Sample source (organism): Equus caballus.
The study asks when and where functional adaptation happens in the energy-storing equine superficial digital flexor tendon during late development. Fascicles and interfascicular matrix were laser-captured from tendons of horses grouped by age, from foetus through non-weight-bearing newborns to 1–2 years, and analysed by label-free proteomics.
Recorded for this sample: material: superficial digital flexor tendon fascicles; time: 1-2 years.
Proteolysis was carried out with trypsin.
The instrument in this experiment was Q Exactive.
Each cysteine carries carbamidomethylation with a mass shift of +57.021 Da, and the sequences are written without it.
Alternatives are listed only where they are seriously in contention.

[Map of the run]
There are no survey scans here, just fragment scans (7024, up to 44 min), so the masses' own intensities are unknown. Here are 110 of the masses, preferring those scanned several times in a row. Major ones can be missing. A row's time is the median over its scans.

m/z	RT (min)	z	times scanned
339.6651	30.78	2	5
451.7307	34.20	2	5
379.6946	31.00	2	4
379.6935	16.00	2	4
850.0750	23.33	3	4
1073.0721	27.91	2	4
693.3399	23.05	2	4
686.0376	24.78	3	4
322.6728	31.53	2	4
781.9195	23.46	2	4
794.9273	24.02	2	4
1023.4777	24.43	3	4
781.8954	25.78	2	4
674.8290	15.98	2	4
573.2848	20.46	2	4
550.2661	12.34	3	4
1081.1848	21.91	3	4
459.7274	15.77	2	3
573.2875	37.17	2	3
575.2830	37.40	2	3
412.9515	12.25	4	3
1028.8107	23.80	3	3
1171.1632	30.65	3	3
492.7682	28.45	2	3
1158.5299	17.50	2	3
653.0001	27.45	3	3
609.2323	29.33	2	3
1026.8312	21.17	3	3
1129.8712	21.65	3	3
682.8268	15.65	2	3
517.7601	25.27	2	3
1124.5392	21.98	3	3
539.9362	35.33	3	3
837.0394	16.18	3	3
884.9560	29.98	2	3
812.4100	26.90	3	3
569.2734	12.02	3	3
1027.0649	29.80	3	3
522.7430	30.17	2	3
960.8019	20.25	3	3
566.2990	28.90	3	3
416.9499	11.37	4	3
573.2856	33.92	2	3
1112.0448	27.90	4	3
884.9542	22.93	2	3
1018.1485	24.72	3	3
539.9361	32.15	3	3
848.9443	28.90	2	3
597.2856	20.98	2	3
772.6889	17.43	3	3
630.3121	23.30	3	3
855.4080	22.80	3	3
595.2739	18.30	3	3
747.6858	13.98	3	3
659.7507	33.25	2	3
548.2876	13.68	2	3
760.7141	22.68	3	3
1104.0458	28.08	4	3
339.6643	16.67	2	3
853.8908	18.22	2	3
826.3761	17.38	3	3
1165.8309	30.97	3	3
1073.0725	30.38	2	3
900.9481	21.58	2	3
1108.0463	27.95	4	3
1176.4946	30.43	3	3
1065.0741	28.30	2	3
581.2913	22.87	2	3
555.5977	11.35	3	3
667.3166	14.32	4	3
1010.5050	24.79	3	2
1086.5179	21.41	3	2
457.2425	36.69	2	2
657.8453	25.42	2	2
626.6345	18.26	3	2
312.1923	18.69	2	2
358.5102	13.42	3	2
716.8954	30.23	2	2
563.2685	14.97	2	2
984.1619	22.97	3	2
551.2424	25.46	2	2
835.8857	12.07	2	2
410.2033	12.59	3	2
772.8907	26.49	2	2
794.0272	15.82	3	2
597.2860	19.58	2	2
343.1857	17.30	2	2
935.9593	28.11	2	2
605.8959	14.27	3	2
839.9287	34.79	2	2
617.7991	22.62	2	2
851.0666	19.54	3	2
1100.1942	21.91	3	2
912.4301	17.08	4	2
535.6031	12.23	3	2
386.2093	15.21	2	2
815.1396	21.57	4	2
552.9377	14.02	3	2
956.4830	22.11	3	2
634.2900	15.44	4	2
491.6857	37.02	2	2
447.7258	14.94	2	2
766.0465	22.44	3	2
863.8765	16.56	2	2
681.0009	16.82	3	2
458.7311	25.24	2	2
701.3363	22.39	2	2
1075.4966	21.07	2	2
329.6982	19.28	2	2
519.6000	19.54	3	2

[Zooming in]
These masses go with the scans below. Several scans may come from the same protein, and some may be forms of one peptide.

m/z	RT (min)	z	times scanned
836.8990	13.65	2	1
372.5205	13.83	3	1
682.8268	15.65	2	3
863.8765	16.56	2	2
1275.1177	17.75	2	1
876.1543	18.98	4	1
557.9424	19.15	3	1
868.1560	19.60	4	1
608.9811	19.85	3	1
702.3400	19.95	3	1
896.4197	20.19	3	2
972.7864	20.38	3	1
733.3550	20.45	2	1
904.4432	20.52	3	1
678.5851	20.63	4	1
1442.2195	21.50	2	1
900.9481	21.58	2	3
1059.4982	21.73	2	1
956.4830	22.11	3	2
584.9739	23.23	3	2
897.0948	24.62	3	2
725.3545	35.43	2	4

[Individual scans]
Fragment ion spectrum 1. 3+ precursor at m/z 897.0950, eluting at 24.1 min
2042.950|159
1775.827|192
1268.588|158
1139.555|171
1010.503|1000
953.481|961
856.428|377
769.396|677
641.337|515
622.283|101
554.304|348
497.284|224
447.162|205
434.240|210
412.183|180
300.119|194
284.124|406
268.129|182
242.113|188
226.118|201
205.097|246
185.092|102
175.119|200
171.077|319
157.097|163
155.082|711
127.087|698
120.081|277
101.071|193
Annotated peaks:
  175.119 y1+ +R
  497.284 y5+
  554.304 y6+ +G
  641.337 y7+ +S
  769.396 y9+ +GA
  856.428 y10+ +S
  953.481 y11+ +P
  1010.503 y12+ +G
  1775.827 y20+
  2042.950 y23+ +PP[+15.9949]G
  205.097 b2+ +GF
  1268.588 b14+
  127.087 internal GP-CO
  155.082 internal GP
  157.097 internal SP-CO
  171.077 internal P[+15.9949]G
  185.092 internal SP
  226.118 internal GPA
  242.113 internal GSP
  268.129 internal GPP[+15.9949]
  284.124 internal PGE
  412.183 internal PGEQ
  101.071 imm(Q)
  120.081 imm(F)
Sequence: GFSGLQGPP[+15.9949]GPP[+15.9949]GSPGEQGPSGASGPAGPR
ID confidence: outside chance, 20%
Runners-up: GFSGLQGPP[+15.9949]GPPGSP[+15.9949]GEQGPSGASGPAGPR (outside chance, 5%); GFSGLQGPPGPP[+15.9949]GSP[+15.9949]GEQGPSGASGPAGPR (outside chance, 5%)
Protein: Collagen type I alpha 1 chain (COL1A1, A0A9L0RB71), if the peptide is right

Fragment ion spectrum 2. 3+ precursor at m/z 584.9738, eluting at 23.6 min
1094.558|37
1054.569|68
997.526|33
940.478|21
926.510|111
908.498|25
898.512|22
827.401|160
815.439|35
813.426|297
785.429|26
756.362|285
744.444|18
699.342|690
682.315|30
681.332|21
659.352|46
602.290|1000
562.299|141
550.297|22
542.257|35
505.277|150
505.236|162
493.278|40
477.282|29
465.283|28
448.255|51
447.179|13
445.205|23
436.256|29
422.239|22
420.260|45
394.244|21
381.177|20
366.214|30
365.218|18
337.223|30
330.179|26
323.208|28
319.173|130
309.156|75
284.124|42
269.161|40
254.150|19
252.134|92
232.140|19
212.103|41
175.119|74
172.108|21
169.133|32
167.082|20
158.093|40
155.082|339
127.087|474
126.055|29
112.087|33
Annotated peaks:
  175.119 y1+ +R
  232.140 y2+ +G
  319.173 y3+ +S
  505.236 y5+ +GE
  602.290 y6+ +P
  699.342 y7+ +P
  756.362 y8+ +G
  827.401 y9+ +A
  940.478 y10+ +L
  1094.558 y12+ +PG
  155.082 b2+ +GP
  252.134 b3+ +P
  309.156 b4+ +G
  505.277 b6+ +PV
  562.299 b7+ +G
  659.352 b8+ +P
  813.426 b10+ +PG
  926.510 b11+ +L
  1054.569 b13+ +AG
  158.093 y1-NH3+
  681.332 y7-H2O+
  682.315 y7-NH3+
  908.498 b11-H2O+
  127.087 a2+
  477.282 a6+
  785.429 a10+
  898.512 a11+
  254.150 internal GPV
  284.124 internal PGE
  365.218 internal PPGL
  381.177 internal PPGE
  436.256 internal PPGLA
  448.255 internal PPGPV
  493.278 internal PPGLAG
  112.087 imm(R-NH3)
Sequence: GPPGPVGPPGLAGPPGESGR
ID confidence: secure, 99%
Protein: Collagen type I alpha 1 chain (COL1A1, A0A9L0RB71)

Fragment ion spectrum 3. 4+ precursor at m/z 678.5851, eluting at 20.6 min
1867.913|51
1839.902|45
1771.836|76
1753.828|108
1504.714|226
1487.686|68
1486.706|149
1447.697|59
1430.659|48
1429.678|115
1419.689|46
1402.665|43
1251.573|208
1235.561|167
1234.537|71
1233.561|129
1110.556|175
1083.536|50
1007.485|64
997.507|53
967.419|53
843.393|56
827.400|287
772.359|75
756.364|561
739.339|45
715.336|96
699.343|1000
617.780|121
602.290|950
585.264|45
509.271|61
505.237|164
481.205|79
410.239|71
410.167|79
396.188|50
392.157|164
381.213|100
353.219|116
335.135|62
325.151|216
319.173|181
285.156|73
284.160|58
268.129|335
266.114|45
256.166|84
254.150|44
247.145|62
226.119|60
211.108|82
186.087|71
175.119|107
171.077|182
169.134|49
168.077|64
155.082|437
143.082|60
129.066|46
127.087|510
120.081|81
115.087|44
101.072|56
Relative to scan 2, the neutral mass is about 958.41 Da heavier. The peaks in common include that scan's y1+, y3+, y5+, y6+, y7+, y8+ and y9+. Shifted by that mass: that scan's b10+ to 1771.836 (b20+ here).
Annotated peaks:
  175.119 y1+ +R
  319.173 y3+ +SG
  505.237 y5+ +GE
  602.290 y6+ +P
  699.343 y7+ +P
  756.364 y8+ +G
  827.400 y9+ +A
  997.507 y11+ +GL
  1110.556 y12+ +P[+15.9949]
  186.087 b2+ +QG
  585.264 b7+
  1251.573 b14+
  1447.697 b16+ +PV
  1504.714 b17+ +G
  1771.836 b20+ +PP[+15.9949]G
  739.339 y8-NH3+
  168.077 b2-H2O+
  266.114 b3-NH3+
  410.167 b5-NH3+
  481.205 b6-NH3+
  967.419 b11-NH3+
  1233.561 b14-H2O+
  1234.537 b14-NH3+
  617.780 b14-NH3++
  1429.678 b16-H2O+
  1430.659 b16-NH3+
  1486.706 b17-H2O+
  1487.686 b17-NH3+
  1753.828 b20-H2O+
  101.072 a1+
  1419.689 a16+
  127.087 internal GP-CO
  129.066 internal GA
  143.082 internal P[+15.9949]G-CO
  155.082 internal GP
  171.077 internal P[+15.9949]G
  211.108 internal PP[+15.9949]
  226.119 internal AGP
  254.150 internal GPV
  268.129 internal GPP[+15.9949]
  284.160 internal P[+15.9949]GL
  325.151 internal GPP[+15.9949]G
  381.213 internal PP[+15.9949]GL
  509.271 internal PP[+15.9949]GLAG
Sequence: QGPSGASGERGPP[+15.9949]GPVGPP[+15.9949]GLAGPPGESGR
ID confidence: favoured, 70%
Protein: Collagen type I alpha 1 chain (COL1A1, A0A9L0RB71), if the peptide is right

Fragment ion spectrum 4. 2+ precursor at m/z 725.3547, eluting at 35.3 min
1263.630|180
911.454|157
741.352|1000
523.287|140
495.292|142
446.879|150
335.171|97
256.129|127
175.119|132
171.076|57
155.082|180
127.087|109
Annotated peaks: no assignments
Sequence: not identified

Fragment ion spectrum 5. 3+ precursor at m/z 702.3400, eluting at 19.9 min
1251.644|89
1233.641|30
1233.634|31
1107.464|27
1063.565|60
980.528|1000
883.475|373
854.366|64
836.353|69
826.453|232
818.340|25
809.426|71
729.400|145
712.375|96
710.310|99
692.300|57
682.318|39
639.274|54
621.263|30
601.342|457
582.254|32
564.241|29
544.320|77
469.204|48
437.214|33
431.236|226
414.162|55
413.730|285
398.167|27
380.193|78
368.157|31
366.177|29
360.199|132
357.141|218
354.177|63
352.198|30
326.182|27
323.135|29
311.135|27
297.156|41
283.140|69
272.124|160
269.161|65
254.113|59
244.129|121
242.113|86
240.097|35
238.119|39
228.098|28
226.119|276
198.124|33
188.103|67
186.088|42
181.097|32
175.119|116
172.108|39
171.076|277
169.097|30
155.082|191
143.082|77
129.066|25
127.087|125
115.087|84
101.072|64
Annotated peaks: no assignments
Sequence: unknown

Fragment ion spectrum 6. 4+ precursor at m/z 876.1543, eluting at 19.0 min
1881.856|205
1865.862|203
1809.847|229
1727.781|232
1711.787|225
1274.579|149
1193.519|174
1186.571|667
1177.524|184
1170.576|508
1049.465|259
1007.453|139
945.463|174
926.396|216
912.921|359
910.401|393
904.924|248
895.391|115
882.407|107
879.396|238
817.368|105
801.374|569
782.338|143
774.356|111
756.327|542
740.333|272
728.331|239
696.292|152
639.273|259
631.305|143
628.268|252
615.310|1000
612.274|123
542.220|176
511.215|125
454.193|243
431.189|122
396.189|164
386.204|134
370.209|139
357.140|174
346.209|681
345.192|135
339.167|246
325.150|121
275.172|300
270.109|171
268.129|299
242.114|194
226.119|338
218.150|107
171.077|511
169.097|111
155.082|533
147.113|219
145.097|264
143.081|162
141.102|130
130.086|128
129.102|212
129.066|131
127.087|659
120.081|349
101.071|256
Annotated peaks: no assignments
Sequence: not identified

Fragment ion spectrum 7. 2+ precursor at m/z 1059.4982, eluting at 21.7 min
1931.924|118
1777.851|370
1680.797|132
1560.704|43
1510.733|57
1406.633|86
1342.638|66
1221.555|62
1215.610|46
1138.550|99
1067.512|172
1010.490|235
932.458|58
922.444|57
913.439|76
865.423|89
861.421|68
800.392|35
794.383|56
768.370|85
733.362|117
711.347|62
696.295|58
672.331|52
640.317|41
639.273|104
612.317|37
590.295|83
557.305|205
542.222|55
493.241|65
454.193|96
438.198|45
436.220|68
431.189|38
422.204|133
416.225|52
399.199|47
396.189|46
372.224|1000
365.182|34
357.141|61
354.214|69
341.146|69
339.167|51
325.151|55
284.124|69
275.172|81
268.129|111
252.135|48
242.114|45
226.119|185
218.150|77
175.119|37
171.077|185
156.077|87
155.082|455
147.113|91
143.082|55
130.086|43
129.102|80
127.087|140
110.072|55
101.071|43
Annotated peaks:
  147.113 y1+ +K
  218.150 y2+ +A
  275.172 y3+ +G
  372.224 y4+ +P
  557.305 y6+ +GQ
  672.331 y7+ +D
  800.392 y9+ +GA
  913.439 y10+ +P[+15.9949]
  1010.490 y11+ +P
  1067.512 y12+ +G
  1138.550 y13+ +A
  1342.638 y15+ +GF
  1510.733 y17+ +PA
  1680.797 y19+ +P[+15.9949]G
  1777.851 y20+ +P
  1931.924 y22+ +PG
  284.124 b3+ +GEP
  341.146 b4+ +G
  438.198 b5+ +P
  129.102 y1-H2O+
  130.086 y1-NH3+
  354.214 y4-H2O+
  127.087 internal PG-CO
  143.082 internal P[+15.9949]G-CO
  155.082 internal PG
  171.077 internal P[+15.9949]G
  226.119 internal QP
  242.114 internal P[+15.9949]GA
  252.135 internal PGP
  268.129 internal GPP[+15.9949]
  325.151 internal GPP[+15.9949]G
  339.167 internal P[+15.9949]GPA
  357.141 internal P[+15.9949]GAD
  365.182 internal PGPP[+15.9949]
  396.189 internal P[+15.9949]GPAG
  422.204 internal PGPP[+15.9949]G
  436.220 internal PP[+15.9949]GPA
  454.193 internal PP[+15.9949]GAD
  493.241 internal PP[+15.9949]GPAG
  542.222 internal P[+15.9949]GADGQ
  101.071 imm(Q)
Sequence: GEPGPP[+15.9949]GPAGFAGPP[+15.9949]GADGQPGAK
ID confidence: favoured, 70%
Protein: Collagen type I alpha 1 chain (COL1A1, A0A9L0RB71), if the peptide is right

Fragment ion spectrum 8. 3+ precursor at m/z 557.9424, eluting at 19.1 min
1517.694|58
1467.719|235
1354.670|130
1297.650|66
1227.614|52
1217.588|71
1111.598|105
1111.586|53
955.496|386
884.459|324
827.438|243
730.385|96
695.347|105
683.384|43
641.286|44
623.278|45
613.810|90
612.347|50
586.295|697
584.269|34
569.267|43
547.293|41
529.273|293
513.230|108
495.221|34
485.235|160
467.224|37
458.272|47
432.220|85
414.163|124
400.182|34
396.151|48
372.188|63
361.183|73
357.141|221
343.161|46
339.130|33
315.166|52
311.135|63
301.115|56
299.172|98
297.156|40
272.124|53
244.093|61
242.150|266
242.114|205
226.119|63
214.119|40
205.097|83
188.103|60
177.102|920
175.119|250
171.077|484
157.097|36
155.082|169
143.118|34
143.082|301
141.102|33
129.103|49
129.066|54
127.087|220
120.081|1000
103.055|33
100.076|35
Annotated peaks:
  175.119 y1+ +R
  361.183 y3+ +GE
  432.220 y4+ +A
  529.273 y5+ +P
  586.295 y6+ +G
  827.438 y8+ +P[+15.9949]K
  884.459 y9+ +G
  955.496 y10+ +A
  1111.586 y12+ +GV
  613.810 y13++ +D
  1297.650 y14+ +A
  1354.670 y15+ +G
  1467.719 y16+ +P[+15.9949]
  205.097 b2+ +GF
  569.267 y6-NH3+
  547.293 y12-H2O++
  177.102 a2+
  127.087 internal GP-CO
  129.066 internal GA
  129.103 internal GV-CO
  143.082 internal P[+15.9949]G-CO
  155.082 internal GP
  157.097 internal GV
  171.077 internal P[+15.9949]G
  226.119 internal GPA
  242.114 internal P[+15.9949]GA
  242.150 internal P[+15.9949]K
  244.093 internal GAD
  272.124 internal DGV
  299.172 internal GP[+15.9949]K
  301.115 internal GADG
  343.161 internal ADGV
  357.141 internal P[+15.9949]GAD
  414.163 internal P[+15.9949]GADG
  513.230 internal P[+15.9949]GADGV
  120.081 imm(F)
Sequence: GFP[+15.9949]GADGVAGP[+15.9949]KGPAGER
ID confidence: favoured, 75%
Protein: Collagen type I alpha 1 chain (COL1A1, A0A9L0RB71), if the peptide is right

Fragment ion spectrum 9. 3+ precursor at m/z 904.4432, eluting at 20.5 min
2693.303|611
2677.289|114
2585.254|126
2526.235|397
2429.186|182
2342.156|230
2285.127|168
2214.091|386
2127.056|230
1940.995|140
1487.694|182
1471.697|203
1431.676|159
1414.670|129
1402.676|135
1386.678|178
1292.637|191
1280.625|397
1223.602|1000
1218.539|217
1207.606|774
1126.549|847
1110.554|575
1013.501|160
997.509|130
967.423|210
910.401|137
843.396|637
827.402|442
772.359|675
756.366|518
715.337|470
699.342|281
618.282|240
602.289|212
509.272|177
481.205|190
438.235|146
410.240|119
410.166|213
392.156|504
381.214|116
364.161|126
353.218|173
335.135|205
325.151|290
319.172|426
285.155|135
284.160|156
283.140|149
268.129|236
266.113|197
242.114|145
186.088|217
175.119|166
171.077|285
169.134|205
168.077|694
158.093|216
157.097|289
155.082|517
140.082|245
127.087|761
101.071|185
Annotated peaks:
  175.119 y1+ +R
  319.172 y3+ +SG
  618.282 y6+ +P[+15.9949]GE
  715.337 y7+ +P
  772.359 y8+ +G
  843.396 y9+ +A
  1013.501 y11+ +GL
  1126.549 y12+ +P[+15.9949]
  1223.602 y13+ +P
  1280.625 y14+ +G
  1940.995 y21+
  2127.056 y23+ +GE
  2214.091 y24+ +S
  2285.127 y25+ +A
  2342.156 y26+ +G
  2429.186 y27+ +S
  2526.235 y28+ +P
  186.088 b2+ +QG
  283.140 b3+ +P
  168.077 b2-H2O+
  266.113 b3-NH3+
  410.166 b5-NH3+
  481.205 b6-NH3+
  910.401 b10-NH3+
  967.423 b11-NH3+
  1414.670 b16-NH3+
  1471.697 b17-NH3+
  101.071 a1+
  158.093 a2+
  127.087 internal GP-CO
  155.082 internal GP
  157.097 internal VG
  171.077 internal P[+15.9949]G
  242.114 internal GPS
  268.129 internal GPP[+15.9949]
  284.160 internal P[+15.9949]GL
  325.151 internal GPP[+15.9949]G
  381.214 internal PP[+15.9949]GL
  509.272 internal PP[+15.9949]GLAG
Sequence: QGPSGASGERGPPGPVGPP[+15.9949]GLAGPP[+15.9949]GESGR
ID confidence: uncertain, 50%
Runners-up: QGPSGASGERGPPGPVGPP[+15.9949]GLAGP[+15.9949]PGESGR (outside chance, 15%); QGPSGASGERGPPGPVGP[+15.9949]P[+15.9949]GLAGPPGESGR (outside chance, 5%)
Protein: Collagen type I alpha 1 chain (COL1A1, A0A9L0RB71), if the peptide is right

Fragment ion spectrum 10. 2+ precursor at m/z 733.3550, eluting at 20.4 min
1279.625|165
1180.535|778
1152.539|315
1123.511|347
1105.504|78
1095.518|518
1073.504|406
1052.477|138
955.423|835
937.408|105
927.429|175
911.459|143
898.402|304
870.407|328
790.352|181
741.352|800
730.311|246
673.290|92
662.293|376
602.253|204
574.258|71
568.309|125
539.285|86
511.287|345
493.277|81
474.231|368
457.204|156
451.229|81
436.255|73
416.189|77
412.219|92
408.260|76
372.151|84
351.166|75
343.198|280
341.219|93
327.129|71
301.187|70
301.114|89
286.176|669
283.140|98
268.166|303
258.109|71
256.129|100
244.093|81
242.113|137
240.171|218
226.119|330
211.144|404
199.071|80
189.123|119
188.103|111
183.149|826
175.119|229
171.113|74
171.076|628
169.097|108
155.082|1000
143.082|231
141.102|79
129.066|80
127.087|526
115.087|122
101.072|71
Annotated peaks:
  189.123 y2+ +IG
  286.176 y3+ +P
  343.198 y4+ +G
  511.287 y6+ +PA
  568.309 y7+ +G
  416.189 b4+
  602.253 b6+ +GE
  673.290 b7+ +A
  730.311 b8+ +G
  898.402 b10+ +PA
  955.423 b11+ +G
  1052.477 b12+ +P
  1123.511 b13+ +A
  1180.535 b14+ +G
  171.113 y2-H2O+
  268.166 y3-H2O+
  937.408 b11-H2O+
  1105.504 b13-H2O+
  574.258 a6+
  870.407 a10+
  927.429 a11+
  1095.518 a13+
  1152.539 a14+
  226.119 internal AGP
  258.109 internal GEA
  283.140 internal GPAG
  436.255 internal PAGPI
  451.229 internal PAGPAG
Sequence: SGDRGEAGPAGPAGPIG
ID confidence: secure, 99%
Protein: Collagen type I alpha 1 chain (COL1A1, A0A9L0RB71)

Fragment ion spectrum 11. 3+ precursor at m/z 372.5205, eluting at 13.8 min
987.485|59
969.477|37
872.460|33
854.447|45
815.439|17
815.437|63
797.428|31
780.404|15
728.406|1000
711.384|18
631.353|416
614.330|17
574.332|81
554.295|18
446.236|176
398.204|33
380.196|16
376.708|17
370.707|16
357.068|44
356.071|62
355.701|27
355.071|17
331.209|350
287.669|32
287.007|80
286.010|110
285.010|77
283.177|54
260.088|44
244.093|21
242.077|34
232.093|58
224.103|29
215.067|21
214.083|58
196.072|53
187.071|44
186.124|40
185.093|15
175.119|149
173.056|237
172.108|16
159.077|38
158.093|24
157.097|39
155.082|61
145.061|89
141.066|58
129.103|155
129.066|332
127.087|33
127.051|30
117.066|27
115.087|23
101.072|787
Annotated peaks:
  175.119 y1+ +R
  331.209 y3+ +GV
  446.236 y4+ +D
  574.332 y5+ +K
  287.669 y5++
  631.353 y6+ +G
  728.406 y7+ +P
  815.437 y8+ +S
  872.460 y9+ +G
  987.485 y10+ +D
  129.066 b2+ +GA
  244.093 b3+ +D
  158.093 y1-NH3+
  614.330 y6-NH3+
  711.384 y7-NH3+
  355.701 y7-H2O++
  797.428 y8-H2O+
  854.447 y9-H2O+
  969.477 y10-H2O+
  101.072 a2+
  117.066 internal GS-CO
  127.051 internal GS-H2O
  127.087 internal PG-CO
  129.103 internal GV-CO
  145.061 internal GS
  155.082 internal PG
  157.097 internal GV
  159.077 internal AD-CO
  173.056 internal DG
  185.093 internal SP
  186.124 internal GK
  187.071 internal AD
  242.077 internal DGS-H2O
  260.088 internal DGS
  283.177 internal PGK
  398.204 internal PGKD
  554.295 internal PGKDGV
Sequence: GADGSPGKDGVR
ID confidence: secure, 99%
Protein: Collagen type I alpha 1 chain (COL1A1, A0A9L0RB71)

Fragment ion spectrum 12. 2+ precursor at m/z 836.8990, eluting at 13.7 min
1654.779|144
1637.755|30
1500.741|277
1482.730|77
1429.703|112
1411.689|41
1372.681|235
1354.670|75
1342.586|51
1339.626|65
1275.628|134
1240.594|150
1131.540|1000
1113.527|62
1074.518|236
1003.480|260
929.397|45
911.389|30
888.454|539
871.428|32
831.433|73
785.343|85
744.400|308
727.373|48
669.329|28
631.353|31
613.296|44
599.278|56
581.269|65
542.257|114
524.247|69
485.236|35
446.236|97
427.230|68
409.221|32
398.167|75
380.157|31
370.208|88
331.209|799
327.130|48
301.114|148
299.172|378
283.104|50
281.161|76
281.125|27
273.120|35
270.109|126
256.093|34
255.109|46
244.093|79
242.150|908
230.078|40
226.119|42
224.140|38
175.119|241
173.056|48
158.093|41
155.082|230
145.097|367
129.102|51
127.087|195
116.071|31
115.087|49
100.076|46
Annotated peaks: no assignments
Sequence: none found

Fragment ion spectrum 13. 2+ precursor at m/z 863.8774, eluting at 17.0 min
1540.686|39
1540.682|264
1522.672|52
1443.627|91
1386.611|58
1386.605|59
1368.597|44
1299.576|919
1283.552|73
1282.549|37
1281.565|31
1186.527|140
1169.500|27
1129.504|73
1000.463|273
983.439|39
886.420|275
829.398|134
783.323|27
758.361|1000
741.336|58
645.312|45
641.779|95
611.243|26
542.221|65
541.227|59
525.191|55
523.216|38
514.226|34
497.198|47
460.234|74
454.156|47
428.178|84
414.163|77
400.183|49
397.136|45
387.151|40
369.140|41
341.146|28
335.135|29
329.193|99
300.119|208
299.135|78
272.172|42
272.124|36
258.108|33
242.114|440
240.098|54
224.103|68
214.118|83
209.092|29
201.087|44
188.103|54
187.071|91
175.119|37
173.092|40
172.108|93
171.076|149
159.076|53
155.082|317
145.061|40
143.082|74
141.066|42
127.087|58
Annotated peaks:
  175.119 y1+ +R
  272.172 y2+ +P
  329.193 y3+ +G
  460.234 y4+ +M
  645.312 y6+ +GQ
  758.361 y7+ +P[+15.9949]
  829.398 y8+ +A
  886.420 y9+ +G
  1000.463 y10+ +N
  1129.504 y11+ +E
  1186.527 y12+ +G
  1299.576 y13+ +P[+15.9949]
  1386.605 y14+ +S
  1443.627 y15+ +G
  1540.682 y16+ +P
  187.071 b2+ +GE
  341.146 b4+ +PG
  428.178 b5+ +S
  541.227 b6+ +P[+15.9949]
  741.336 y7-NH3+
  983.439 y10-NH3+
  1169.500 y12-NH3+
  1281.565 y13-H2O+
  1282.549 y13-NH3+
  641.779 y13-NH3++
  1368.597 y14-H2O+
  1522.672 y16-H2O+
  523.216 b6-H2O+
  159.076 a2+
  400.183 a5+
  127.087 internal PG-CO
  143.082 internal P[+15.9949]G-CO
  145.061 internal GS
  155.082 internal PG
  171.076 internal P[+15.9949]G
  173.092 internal SP[+15.9949]-CO
  201.087 internal SP[+15.9949]
  224.103 internal PGS-H2O
  240.098 internal GSP[+15.9949]-H2O
  242.114 internal PGS
  258.108 internal GSP[+15.9949]
  299.135 internal P[+15.9949]GQ
  300.119 internal P[+15.9949]GE
  387.151 internal SP[+15.9949]GE
  414.163 internal P[+15.9949]GEN
  542.221 internal P[+15.9949]GENGA
Sequence: GEPGSP[+15.9949]GENGAP[+15.9949]GQMGPR
ID confidence: probable, 90%
Protein: Collagen type I alpha 1 chain (COL1A1, A0A9L0RB71)

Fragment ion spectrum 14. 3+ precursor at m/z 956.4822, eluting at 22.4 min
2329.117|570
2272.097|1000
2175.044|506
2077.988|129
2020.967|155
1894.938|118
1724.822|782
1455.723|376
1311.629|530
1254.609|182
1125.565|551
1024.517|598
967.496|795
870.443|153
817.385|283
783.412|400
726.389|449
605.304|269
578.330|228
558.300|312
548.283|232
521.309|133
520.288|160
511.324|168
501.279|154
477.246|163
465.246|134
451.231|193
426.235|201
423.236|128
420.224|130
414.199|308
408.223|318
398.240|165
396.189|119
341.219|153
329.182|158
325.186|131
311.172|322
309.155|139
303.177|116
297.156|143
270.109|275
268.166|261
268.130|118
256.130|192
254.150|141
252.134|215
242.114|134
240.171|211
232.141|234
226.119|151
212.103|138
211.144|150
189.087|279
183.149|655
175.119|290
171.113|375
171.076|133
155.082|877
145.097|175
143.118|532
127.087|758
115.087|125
Annotated peaks:
  175.119 y1+ +R
  303.177 y3+ +GA
  501.279 y5+ +PT
  558.300 y6+ +G
  726.389 y8+ +PA
  783.412 y9+ +G
  870.443 y10+ +S
  967.496 y11+ +P
  1024.517 y12+ +G
  1125.565 y13+ +T
  1254.609 y14+ +E
  1311.629 y15+ +G
  1724.822 y19+
  2020.967 y23+
  2077.988 y24+ +G
  2175.044 y25+ +P
  2272.097 y26+ +P
  2329.117 y27+ +G
  171.113 b2+ +GL
  329.182 b4+ +TG
  426.235 b5+ +P
  254.150 b3-H2O+
  311.172 b4-H2O+
  408.223 b5-H2O+
  521.309 b6-H2O+
  578.330 b7-H2O+
  143.118 a2+
  398.240 a5+
  127.087 internal GP-CO
  155.082 internal GP
  171.076 internal P[+15.9949]G
  183.149 internal PI-CO
  211.144 internal PI
  226.119 internal GPA
  242.114 internal GAP[+15.9949]
  252.134 internal GPP
  256.130 internal TGP
  268.166 internal GPI
  297.156 internal PAGA
  309.155 internal GPPG
  325.186 internal GPIG
  414.199 internal P[+15.9949]GDK
  420.224 internal PPGPA
  451.231 internal PGPAGA
  477.246 internal PPGPAG
Sequence: GLTGPIGPPGPAGAP[+15.9949]GDKGETGPSGPAGPTGAR
ID confidence: favoured, 65%
Protein: Collagen type I alpha 1 chain (COL1A1, A0A9L0RB71), if the peptide is right

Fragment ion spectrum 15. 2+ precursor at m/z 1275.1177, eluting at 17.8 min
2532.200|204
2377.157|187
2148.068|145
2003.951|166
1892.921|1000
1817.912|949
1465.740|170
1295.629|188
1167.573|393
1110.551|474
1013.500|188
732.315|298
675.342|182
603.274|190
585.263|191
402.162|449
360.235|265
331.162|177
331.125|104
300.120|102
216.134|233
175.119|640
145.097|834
Annotated peaks: no assignments
Sequence: no peptide assigned

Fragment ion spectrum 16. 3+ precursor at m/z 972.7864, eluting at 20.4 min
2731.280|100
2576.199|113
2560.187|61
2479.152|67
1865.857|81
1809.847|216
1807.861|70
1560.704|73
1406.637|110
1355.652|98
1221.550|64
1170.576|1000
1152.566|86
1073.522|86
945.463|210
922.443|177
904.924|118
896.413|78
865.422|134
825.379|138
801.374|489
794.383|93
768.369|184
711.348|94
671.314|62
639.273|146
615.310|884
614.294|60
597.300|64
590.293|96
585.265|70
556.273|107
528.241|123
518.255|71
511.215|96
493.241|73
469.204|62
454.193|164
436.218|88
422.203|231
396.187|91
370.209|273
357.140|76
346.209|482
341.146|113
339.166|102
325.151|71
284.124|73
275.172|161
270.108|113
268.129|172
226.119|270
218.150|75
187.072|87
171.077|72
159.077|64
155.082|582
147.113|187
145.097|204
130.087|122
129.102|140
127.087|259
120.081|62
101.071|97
Annotated peaks: no assignments
Sequence: no confident match

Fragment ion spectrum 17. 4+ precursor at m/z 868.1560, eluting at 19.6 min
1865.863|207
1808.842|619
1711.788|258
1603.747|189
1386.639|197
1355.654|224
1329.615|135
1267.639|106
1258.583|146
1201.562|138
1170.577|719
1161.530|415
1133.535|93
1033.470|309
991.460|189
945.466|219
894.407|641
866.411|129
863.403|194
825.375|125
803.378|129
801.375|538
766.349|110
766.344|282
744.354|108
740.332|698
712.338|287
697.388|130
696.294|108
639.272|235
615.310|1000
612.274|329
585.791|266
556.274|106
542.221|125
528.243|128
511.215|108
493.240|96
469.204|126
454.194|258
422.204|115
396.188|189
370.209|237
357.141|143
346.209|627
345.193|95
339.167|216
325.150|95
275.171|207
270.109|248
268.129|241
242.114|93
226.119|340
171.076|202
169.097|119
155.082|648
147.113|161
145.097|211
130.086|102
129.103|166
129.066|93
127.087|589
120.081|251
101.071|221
Annotated peaks: no assignments
Sequence: not identified

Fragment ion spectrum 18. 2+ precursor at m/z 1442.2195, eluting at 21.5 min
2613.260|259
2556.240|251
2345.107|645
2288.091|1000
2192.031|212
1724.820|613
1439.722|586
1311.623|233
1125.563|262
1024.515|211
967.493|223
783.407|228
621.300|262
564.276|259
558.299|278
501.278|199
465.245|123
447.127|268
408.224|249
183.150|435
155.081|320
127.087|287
Annotated peaks:
  501.278 y5+
  558.299 y6+ +G
  783.407 y9+ +GPA
  967.493 y11+ +PS
  1024.515 y12+ +G
  1125.563 y13+ +T
  1311.623 y15+ +GE
  1439.722 y16+ +K
  1724.820 y19+ +P[+15.9949]GD
  2288.091 y26+
  2345.107 y27+ +G
  408.224 b5-H2O+
  127.087 internal GP-CO
  155.081 internal GP
Sequence: GLTGPIGPP[+15.9949]GPAGAP[+15.9949]GDKGETGPSGPAGPTGAR
ID confidence: outside chance, 35%
Protein: Collagen type I alpha 1 chain (COL1A1, A0A9L0RB71), if the peptide is right

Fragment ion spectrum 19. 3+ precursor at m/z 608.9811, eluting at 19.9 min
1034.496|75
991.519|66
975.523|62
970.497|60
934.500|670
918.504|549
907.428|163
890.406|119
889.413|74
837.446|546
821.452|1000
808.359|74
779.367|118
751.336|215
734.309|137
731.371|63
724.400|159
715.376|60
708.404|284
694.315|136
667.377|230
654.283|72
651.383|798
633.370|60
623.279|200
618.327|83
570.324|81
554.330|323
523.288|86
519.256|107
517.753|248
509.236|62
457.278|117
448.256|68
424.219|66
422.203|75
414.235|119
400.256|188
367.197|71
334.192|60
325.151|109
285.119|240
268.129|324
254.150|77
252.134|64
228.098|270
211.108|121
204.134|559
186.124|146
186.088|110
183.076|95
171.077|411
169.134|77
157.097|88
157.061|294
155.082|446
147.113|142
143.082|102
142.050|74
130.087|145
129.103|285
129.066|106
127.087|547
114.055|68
Annotated peaks:
  147.113 y1+ +K
  204.134 y2+ +G
  400.256 y4+ +PV
  457.278 y5+ +G
  554.330 y6+ +P
  651.383 y7+ +P
  708.404 y8+ +G
  821.452 y9+ +P[+15.9949]
  918.504 y10+ +P
  975.523 y11+ +G
  157.097 b2+ +VG
  254.150 b3+ +P
  367.197 b4+ +P[+15.9949]
  424.219 b5+ +G
  779.367 b9+
  907.428 b11+ +AG
  130.087 y1-NH3+
  186.124 y2-H2O+
  889.413 b11-H2O+
  890.406 b11-NH3+
  129.103 a2+
  127.087 internal GP-CO
  129.066 internal AG
  143.082 internal P[+15.9949]G-CO
  155.082 internal GP
  171.077 internal P[+15.9949]G
  186.088 internal NA
  211.108 internal PP[+15.9949]
  252.134 internal GPP
  268.129 internal GPP[+15.9949]
  325.151 internal GPP[+15.9949]G
  422.203 internal P[+15.9949]GPPG
  448.256 internal PPGPV
  509.236 internal PP[+15.9949]GPSG
  519.256 internal PP[+15.9949]GPPG
Sequence: VGPP[+15.9949]GPSGNAGPP[+15.9949]GPPGPVGK
ID confidence: uncertain, 55%
Runners-up: VGPP[+15.9949]GPSGNAGPPGPP[+15.9949]GPVGK (outside chance, 15%)
Protein: Collagen type I alpha 1 chain (COL1A1, A0A9L0RB71), if the peptide is right

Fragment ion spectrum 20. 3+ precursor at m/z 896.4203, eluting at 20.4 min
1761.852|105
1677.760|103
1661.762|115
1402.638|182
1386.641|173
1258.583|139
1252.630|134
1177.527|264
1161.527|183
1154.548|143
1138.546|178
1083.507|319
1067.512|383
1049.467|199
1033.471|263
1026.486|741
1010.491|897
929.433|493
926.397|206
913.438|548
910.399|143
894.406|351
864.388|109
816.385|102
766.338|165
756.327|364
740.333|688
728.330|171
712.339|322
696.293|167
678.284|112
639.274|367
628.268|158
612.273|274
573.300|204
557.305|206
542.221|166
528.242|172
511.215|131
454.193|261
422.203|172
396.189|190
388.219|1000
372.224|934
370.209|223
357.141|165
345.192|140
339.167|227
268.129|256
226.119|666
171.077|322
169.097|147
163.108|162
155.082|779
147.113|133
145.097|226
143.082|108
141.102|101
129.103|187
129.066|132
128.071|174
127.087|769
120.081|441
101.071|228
Annotated peaks:
  147.113 y1+ +K
  388.219 y4+ +P[+15.9949]GA
  573.300 y6+ +GQ
  816.385 y9+ +GAD
  929.433 y10+ +P[+15.9949]
  1026.486 y11+ +P
  1083.507 y12+ +G
  1154.548 y13+ +A
  129.066 b2+ +GA
  226.119 b3+ +P
  740.333 b8+
  894.406 b10+ +PG
  1161.527 b13+ +PP[+15.9949]G
  1258.583 b14+ +P
  1386.641 b16+ +AG
  1661.762 b19+ +FAG
  129.103 y1-H2O+
  370.209 y4-H2O+
  1049.467 b24-NH3++
  101.071 a2+
  712.339 a8+
  268.129 internal GPP[+15.9949]
  339.167 internal P[+15.9949]GPA
  357.141 internal P[+15.9949]GAD
  396.189 internal P[+15.9949]GPAG
  422.203 internal PGPP[+15.9949]G
  454.193 internal PP[+15.9949]GAD
  511.215 internal PP[+15.9949]GADG
  542.221 internal P[+15.9949]GADGQ
  612.273 internal PGDRGE
  120.081 imm(F)
Sequence: GAPGDRGEPGPP[+15.9949]GPAGFAGPP[+15.9949]GADGQP[+15.9949]GAK
ID confidence: outside chance, 25%
Runners-up: GAP[+15.9949]GDRGEP[+15.9949]GPPGPAGFAGPPGADGQP[+15.9949]GAK (outside chance, 10%); GAPGDRGEP[+15.9949]GPP[+15.9949]GPAGFAGPPGADGQP[+15.9949]GAK (outside chance, 10%); GAP[+15.9949]GDRGEPGPP[+15.9949]GPAGFAGPPGADGQP[+15.9949]GAK (outside chance, 5%)
Protein: Collagen type I alpha 1 chain (COL1A1, A0A9L0RB71), if the peptide is right

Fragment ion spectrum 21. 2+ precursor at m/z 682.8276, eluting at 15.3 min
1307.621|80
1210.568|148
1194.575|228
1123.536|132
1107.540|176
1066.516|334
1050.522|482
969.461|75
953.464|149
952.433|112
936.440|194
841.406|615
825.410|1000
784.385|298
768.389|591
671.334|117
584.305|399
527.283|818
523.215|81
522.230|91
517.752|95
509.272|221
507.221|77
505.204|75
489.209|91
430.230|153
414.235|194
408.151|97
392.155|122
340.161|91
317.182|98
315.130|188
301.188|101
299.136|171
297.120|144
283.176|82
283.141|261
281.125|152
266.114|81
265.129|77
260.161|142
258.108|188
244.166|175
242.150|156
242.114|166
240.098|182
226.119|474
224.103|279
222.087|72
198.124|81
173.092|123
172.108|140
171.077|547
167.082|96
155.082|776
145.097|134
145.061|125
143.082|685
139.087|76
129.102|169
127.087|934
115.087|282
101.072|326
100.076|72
Annotated peaks:
  260.161 y2+ +P[+15.9949]K
  317.182 y3+ +G
  430.230 y4+ +P[+15.9949]
  527.283 y5+ +P
  584.305 y6+ +G
  671.334 y7+ +S
  768.389 y8+ +P
  825.410 y9+ +G
  953.464 y10+ +Q
  1050.522 y11+ +P
  1107.540 y12+ +G
  1194.575 y13+ +S
  1307.621 y14+ +P[+15.9949]
  171.077 b2+ +GP[+15.9949]
  258.108 b3+ +S
  315.130 b4+ +G
  129.102 y1-H2O+
  242.150 y2-H2O+
  936.440 y10-NH3+
  240.098 b3-H2O+
  297.120 b4-H2O+
  522.230 b6-H2O+
  523.215 b6-NH3+
  143.082 a2+
  127.087 internal GP-CO
  145.061 internal SG
  155.082 internal GP
  198.124 internal PQ-CO
  224.103 internal SGP-H2O
  226.119 internal PQ
  242.114 internal SGP
  283.141 internal GPQ
  299.136 internal GPSG
  340.161 internal GPQG
  101.072 imm(Q)
Sequence: GP[+15.9949]SGPQGPSGPP[+15.9949]GP[+15.9949]K
ID confidence: outside chance, 35%
Runners-up: GPSGP[+15.9949]QGPSGPP[+15.9949]GP[+15.9949]K (outside chance, 15%); GP[+15.9949]SGPQGPSGP[+15.9949]P[+15.9949]GPK (outside chance, 10%)
Protein: Collagen type I alpha 1 chain (COL1A1, A0A9L0RB71), if the peptide is right

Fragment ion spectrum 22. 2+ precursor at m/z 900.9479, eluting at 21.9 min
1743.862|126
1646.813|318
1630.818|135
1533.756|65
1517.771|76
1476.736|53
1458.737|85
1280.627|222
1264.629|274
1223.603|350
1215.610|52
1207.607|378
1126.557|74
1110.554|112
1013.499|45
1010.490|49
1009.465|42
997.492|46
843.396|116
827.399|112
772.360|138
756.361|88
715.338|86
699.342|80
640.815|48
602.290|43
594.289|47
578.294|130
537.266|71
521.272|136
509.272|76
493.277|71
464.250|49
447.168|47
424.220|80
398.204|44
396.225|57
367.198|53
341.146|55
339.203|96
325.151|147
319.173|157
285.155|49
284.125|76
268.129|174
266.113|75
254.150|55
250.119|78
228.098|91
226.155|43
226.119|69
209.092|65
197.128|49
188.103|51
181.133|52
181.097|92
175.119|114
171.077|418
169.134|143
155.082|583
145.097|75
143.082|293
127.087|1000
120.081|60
Annotated peaks:
  175.119 y1+ +R
  319.173 y3+ +SG
  715.338 y7+
  772.360 y8+ +G
  843.396 y9+ +A
  1013.499 y11+ +GL
  1126.557 y12+ +P[+15.9949]
  1223.603 y13+ +P
  1280.627 y14+ +G
  640.815 y14++
  1476.736 y16+ +PV
  1533.756 y17+ +G
  1646.813 y18+ +P[+15.9949]
  1743.862 y19+ +P
  155.082 b2+ +GP
  268.129 b3+ +P[+15.9949]
  325.151 b4+ +G
  521.272 b6+ +PV
  578.294 b7+ +G
  1458.737 y16-H2O+
  250.119 b3-H2O+
  827.399 b10-H2O+
  127.087 a2+
  493.277 a6+
  143.082 internal P[+15.9949]G-CO
  169.134 internal PV-CO
  171.077 internal P[+15.9949]G
  197.128 internal PV
  226.119 internal AGP
  254.150 internal GPV
  339.203 internal LAGP
  367.198 internal P[+15.9949]GPV
  424.220 internal P[+15.9949]GPVG
  464.250 internal PP[+15.9949]GPV
  509.272 internal PP[+15.9949]GLAG
Sequence: GPP[+15.9949]GPVGPP[+15.9949]GLAGPP[+15.9949]GESGR
ID confidence: outside chance, 35%
Runners-up: GPP[+15.9949]GPVGPP[+15.9949]GLAGP[+15.9949]PGESGR (outside chance, 25%)
Protein: Collagen type I alpha 1 chain (COL1A1, A0A9L0RB71), if the peptide is right

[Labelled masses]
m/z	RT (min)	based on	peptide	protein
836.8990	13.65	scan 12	not assigned	-
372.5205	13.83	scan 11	GADGSPGKDGVR	COL1A1
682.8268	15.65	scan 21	GP[+15.9949]SGPQGPSGPP[+15.9949]GP[+15.9949]K (only a guess)	COL1A1, if the peptide is right
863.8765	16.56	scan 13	GEPGSP[+15.9949]GENGAP[+15.9949]GQMGPR	COL1A1
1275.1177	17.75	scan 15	not assigned	-
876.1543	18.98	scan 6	not assigned	-
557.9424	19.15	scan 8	GFP[+15.9949]GADGVAGP[+15.9949]KGPAGER (uncertain)	COL1A1, if the peptide is right
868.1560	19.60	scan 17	not assigned	-
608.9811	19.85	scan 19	VGPP[+15.9949]GPSGNAGPP[+15.9949]GPPGPVGK (uncertain)	COL1A1, if the peptide is right
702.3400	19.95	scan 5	not assigned	-
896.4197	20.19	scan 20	GAPGDRGEPGPP[+15.9949]GPAGFAGPP[+15.9949]GADGQP[+15.9949]GAK (only a guess)	COL1A1, if the peptide is right
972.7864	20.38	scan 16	not assigned	-
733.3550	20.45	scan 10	SGDRGEAGPAGPAGPIG	COL1A1
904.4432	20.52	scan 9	QGPSGASGERGPPGPVGPP[+15.9949]GLAGPP[+15.9949]GESGR (only a guess)	COL1A1, if the peptide is right
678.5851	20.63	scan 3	QGPSGASGERGPP[+15.9949]GPVGPP[+15.9949]GLAGPPGESGR (uncertain)	COL1A1, if the peptide is right
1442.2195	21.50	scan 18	GLTGPIGPP[+15.9949]GPAGAP[+15.9949]GDKGETGPSGPAGPTGAR (only a guess)	COL1A1, if the peptide is right
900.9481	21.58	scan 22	GPP[+15.9949]GPVGPP[+15.9949]GLAGPP[+15.9949]GESGR (only a guess)	COL1A1, if the peptide is right
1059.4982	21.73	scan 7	GEPGPP[+15.9949]GPAGFAGPP[+15.9949]GADGQPGAK (uncertain)	COL1A1, if the peptide is right
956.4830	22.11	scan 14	GLTGPIGPPGPAGAP[+15.9949]GDKGETGPSGPAGPTGAR (uncertain)	COL1A1, if the peptide is right
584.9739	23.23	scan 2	GPPGPVGPPGLAGPPGESGR	COL1A1
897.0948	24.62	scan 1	GFSGLQGPP[+15.9949]GPP[+15.9949]GSPGEQGPSGASGPAGPR (only a guess)	COL1A1, if the peptide is right
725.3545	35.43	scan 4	not assigned	-

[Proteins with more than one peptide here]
- Scans 2, 10, 11 and 13: 4 peptides of Collagen type I alpha 1 chain (COL1A1, A0A9L0RB71). These scans cover residues 278-295, 743-754, 986-1005 and 1054-1070 of its 1455 residues. Scans 1, 3, 7, 8, 9, 14, 18, 19, 20, 21 and 22 may belong here too.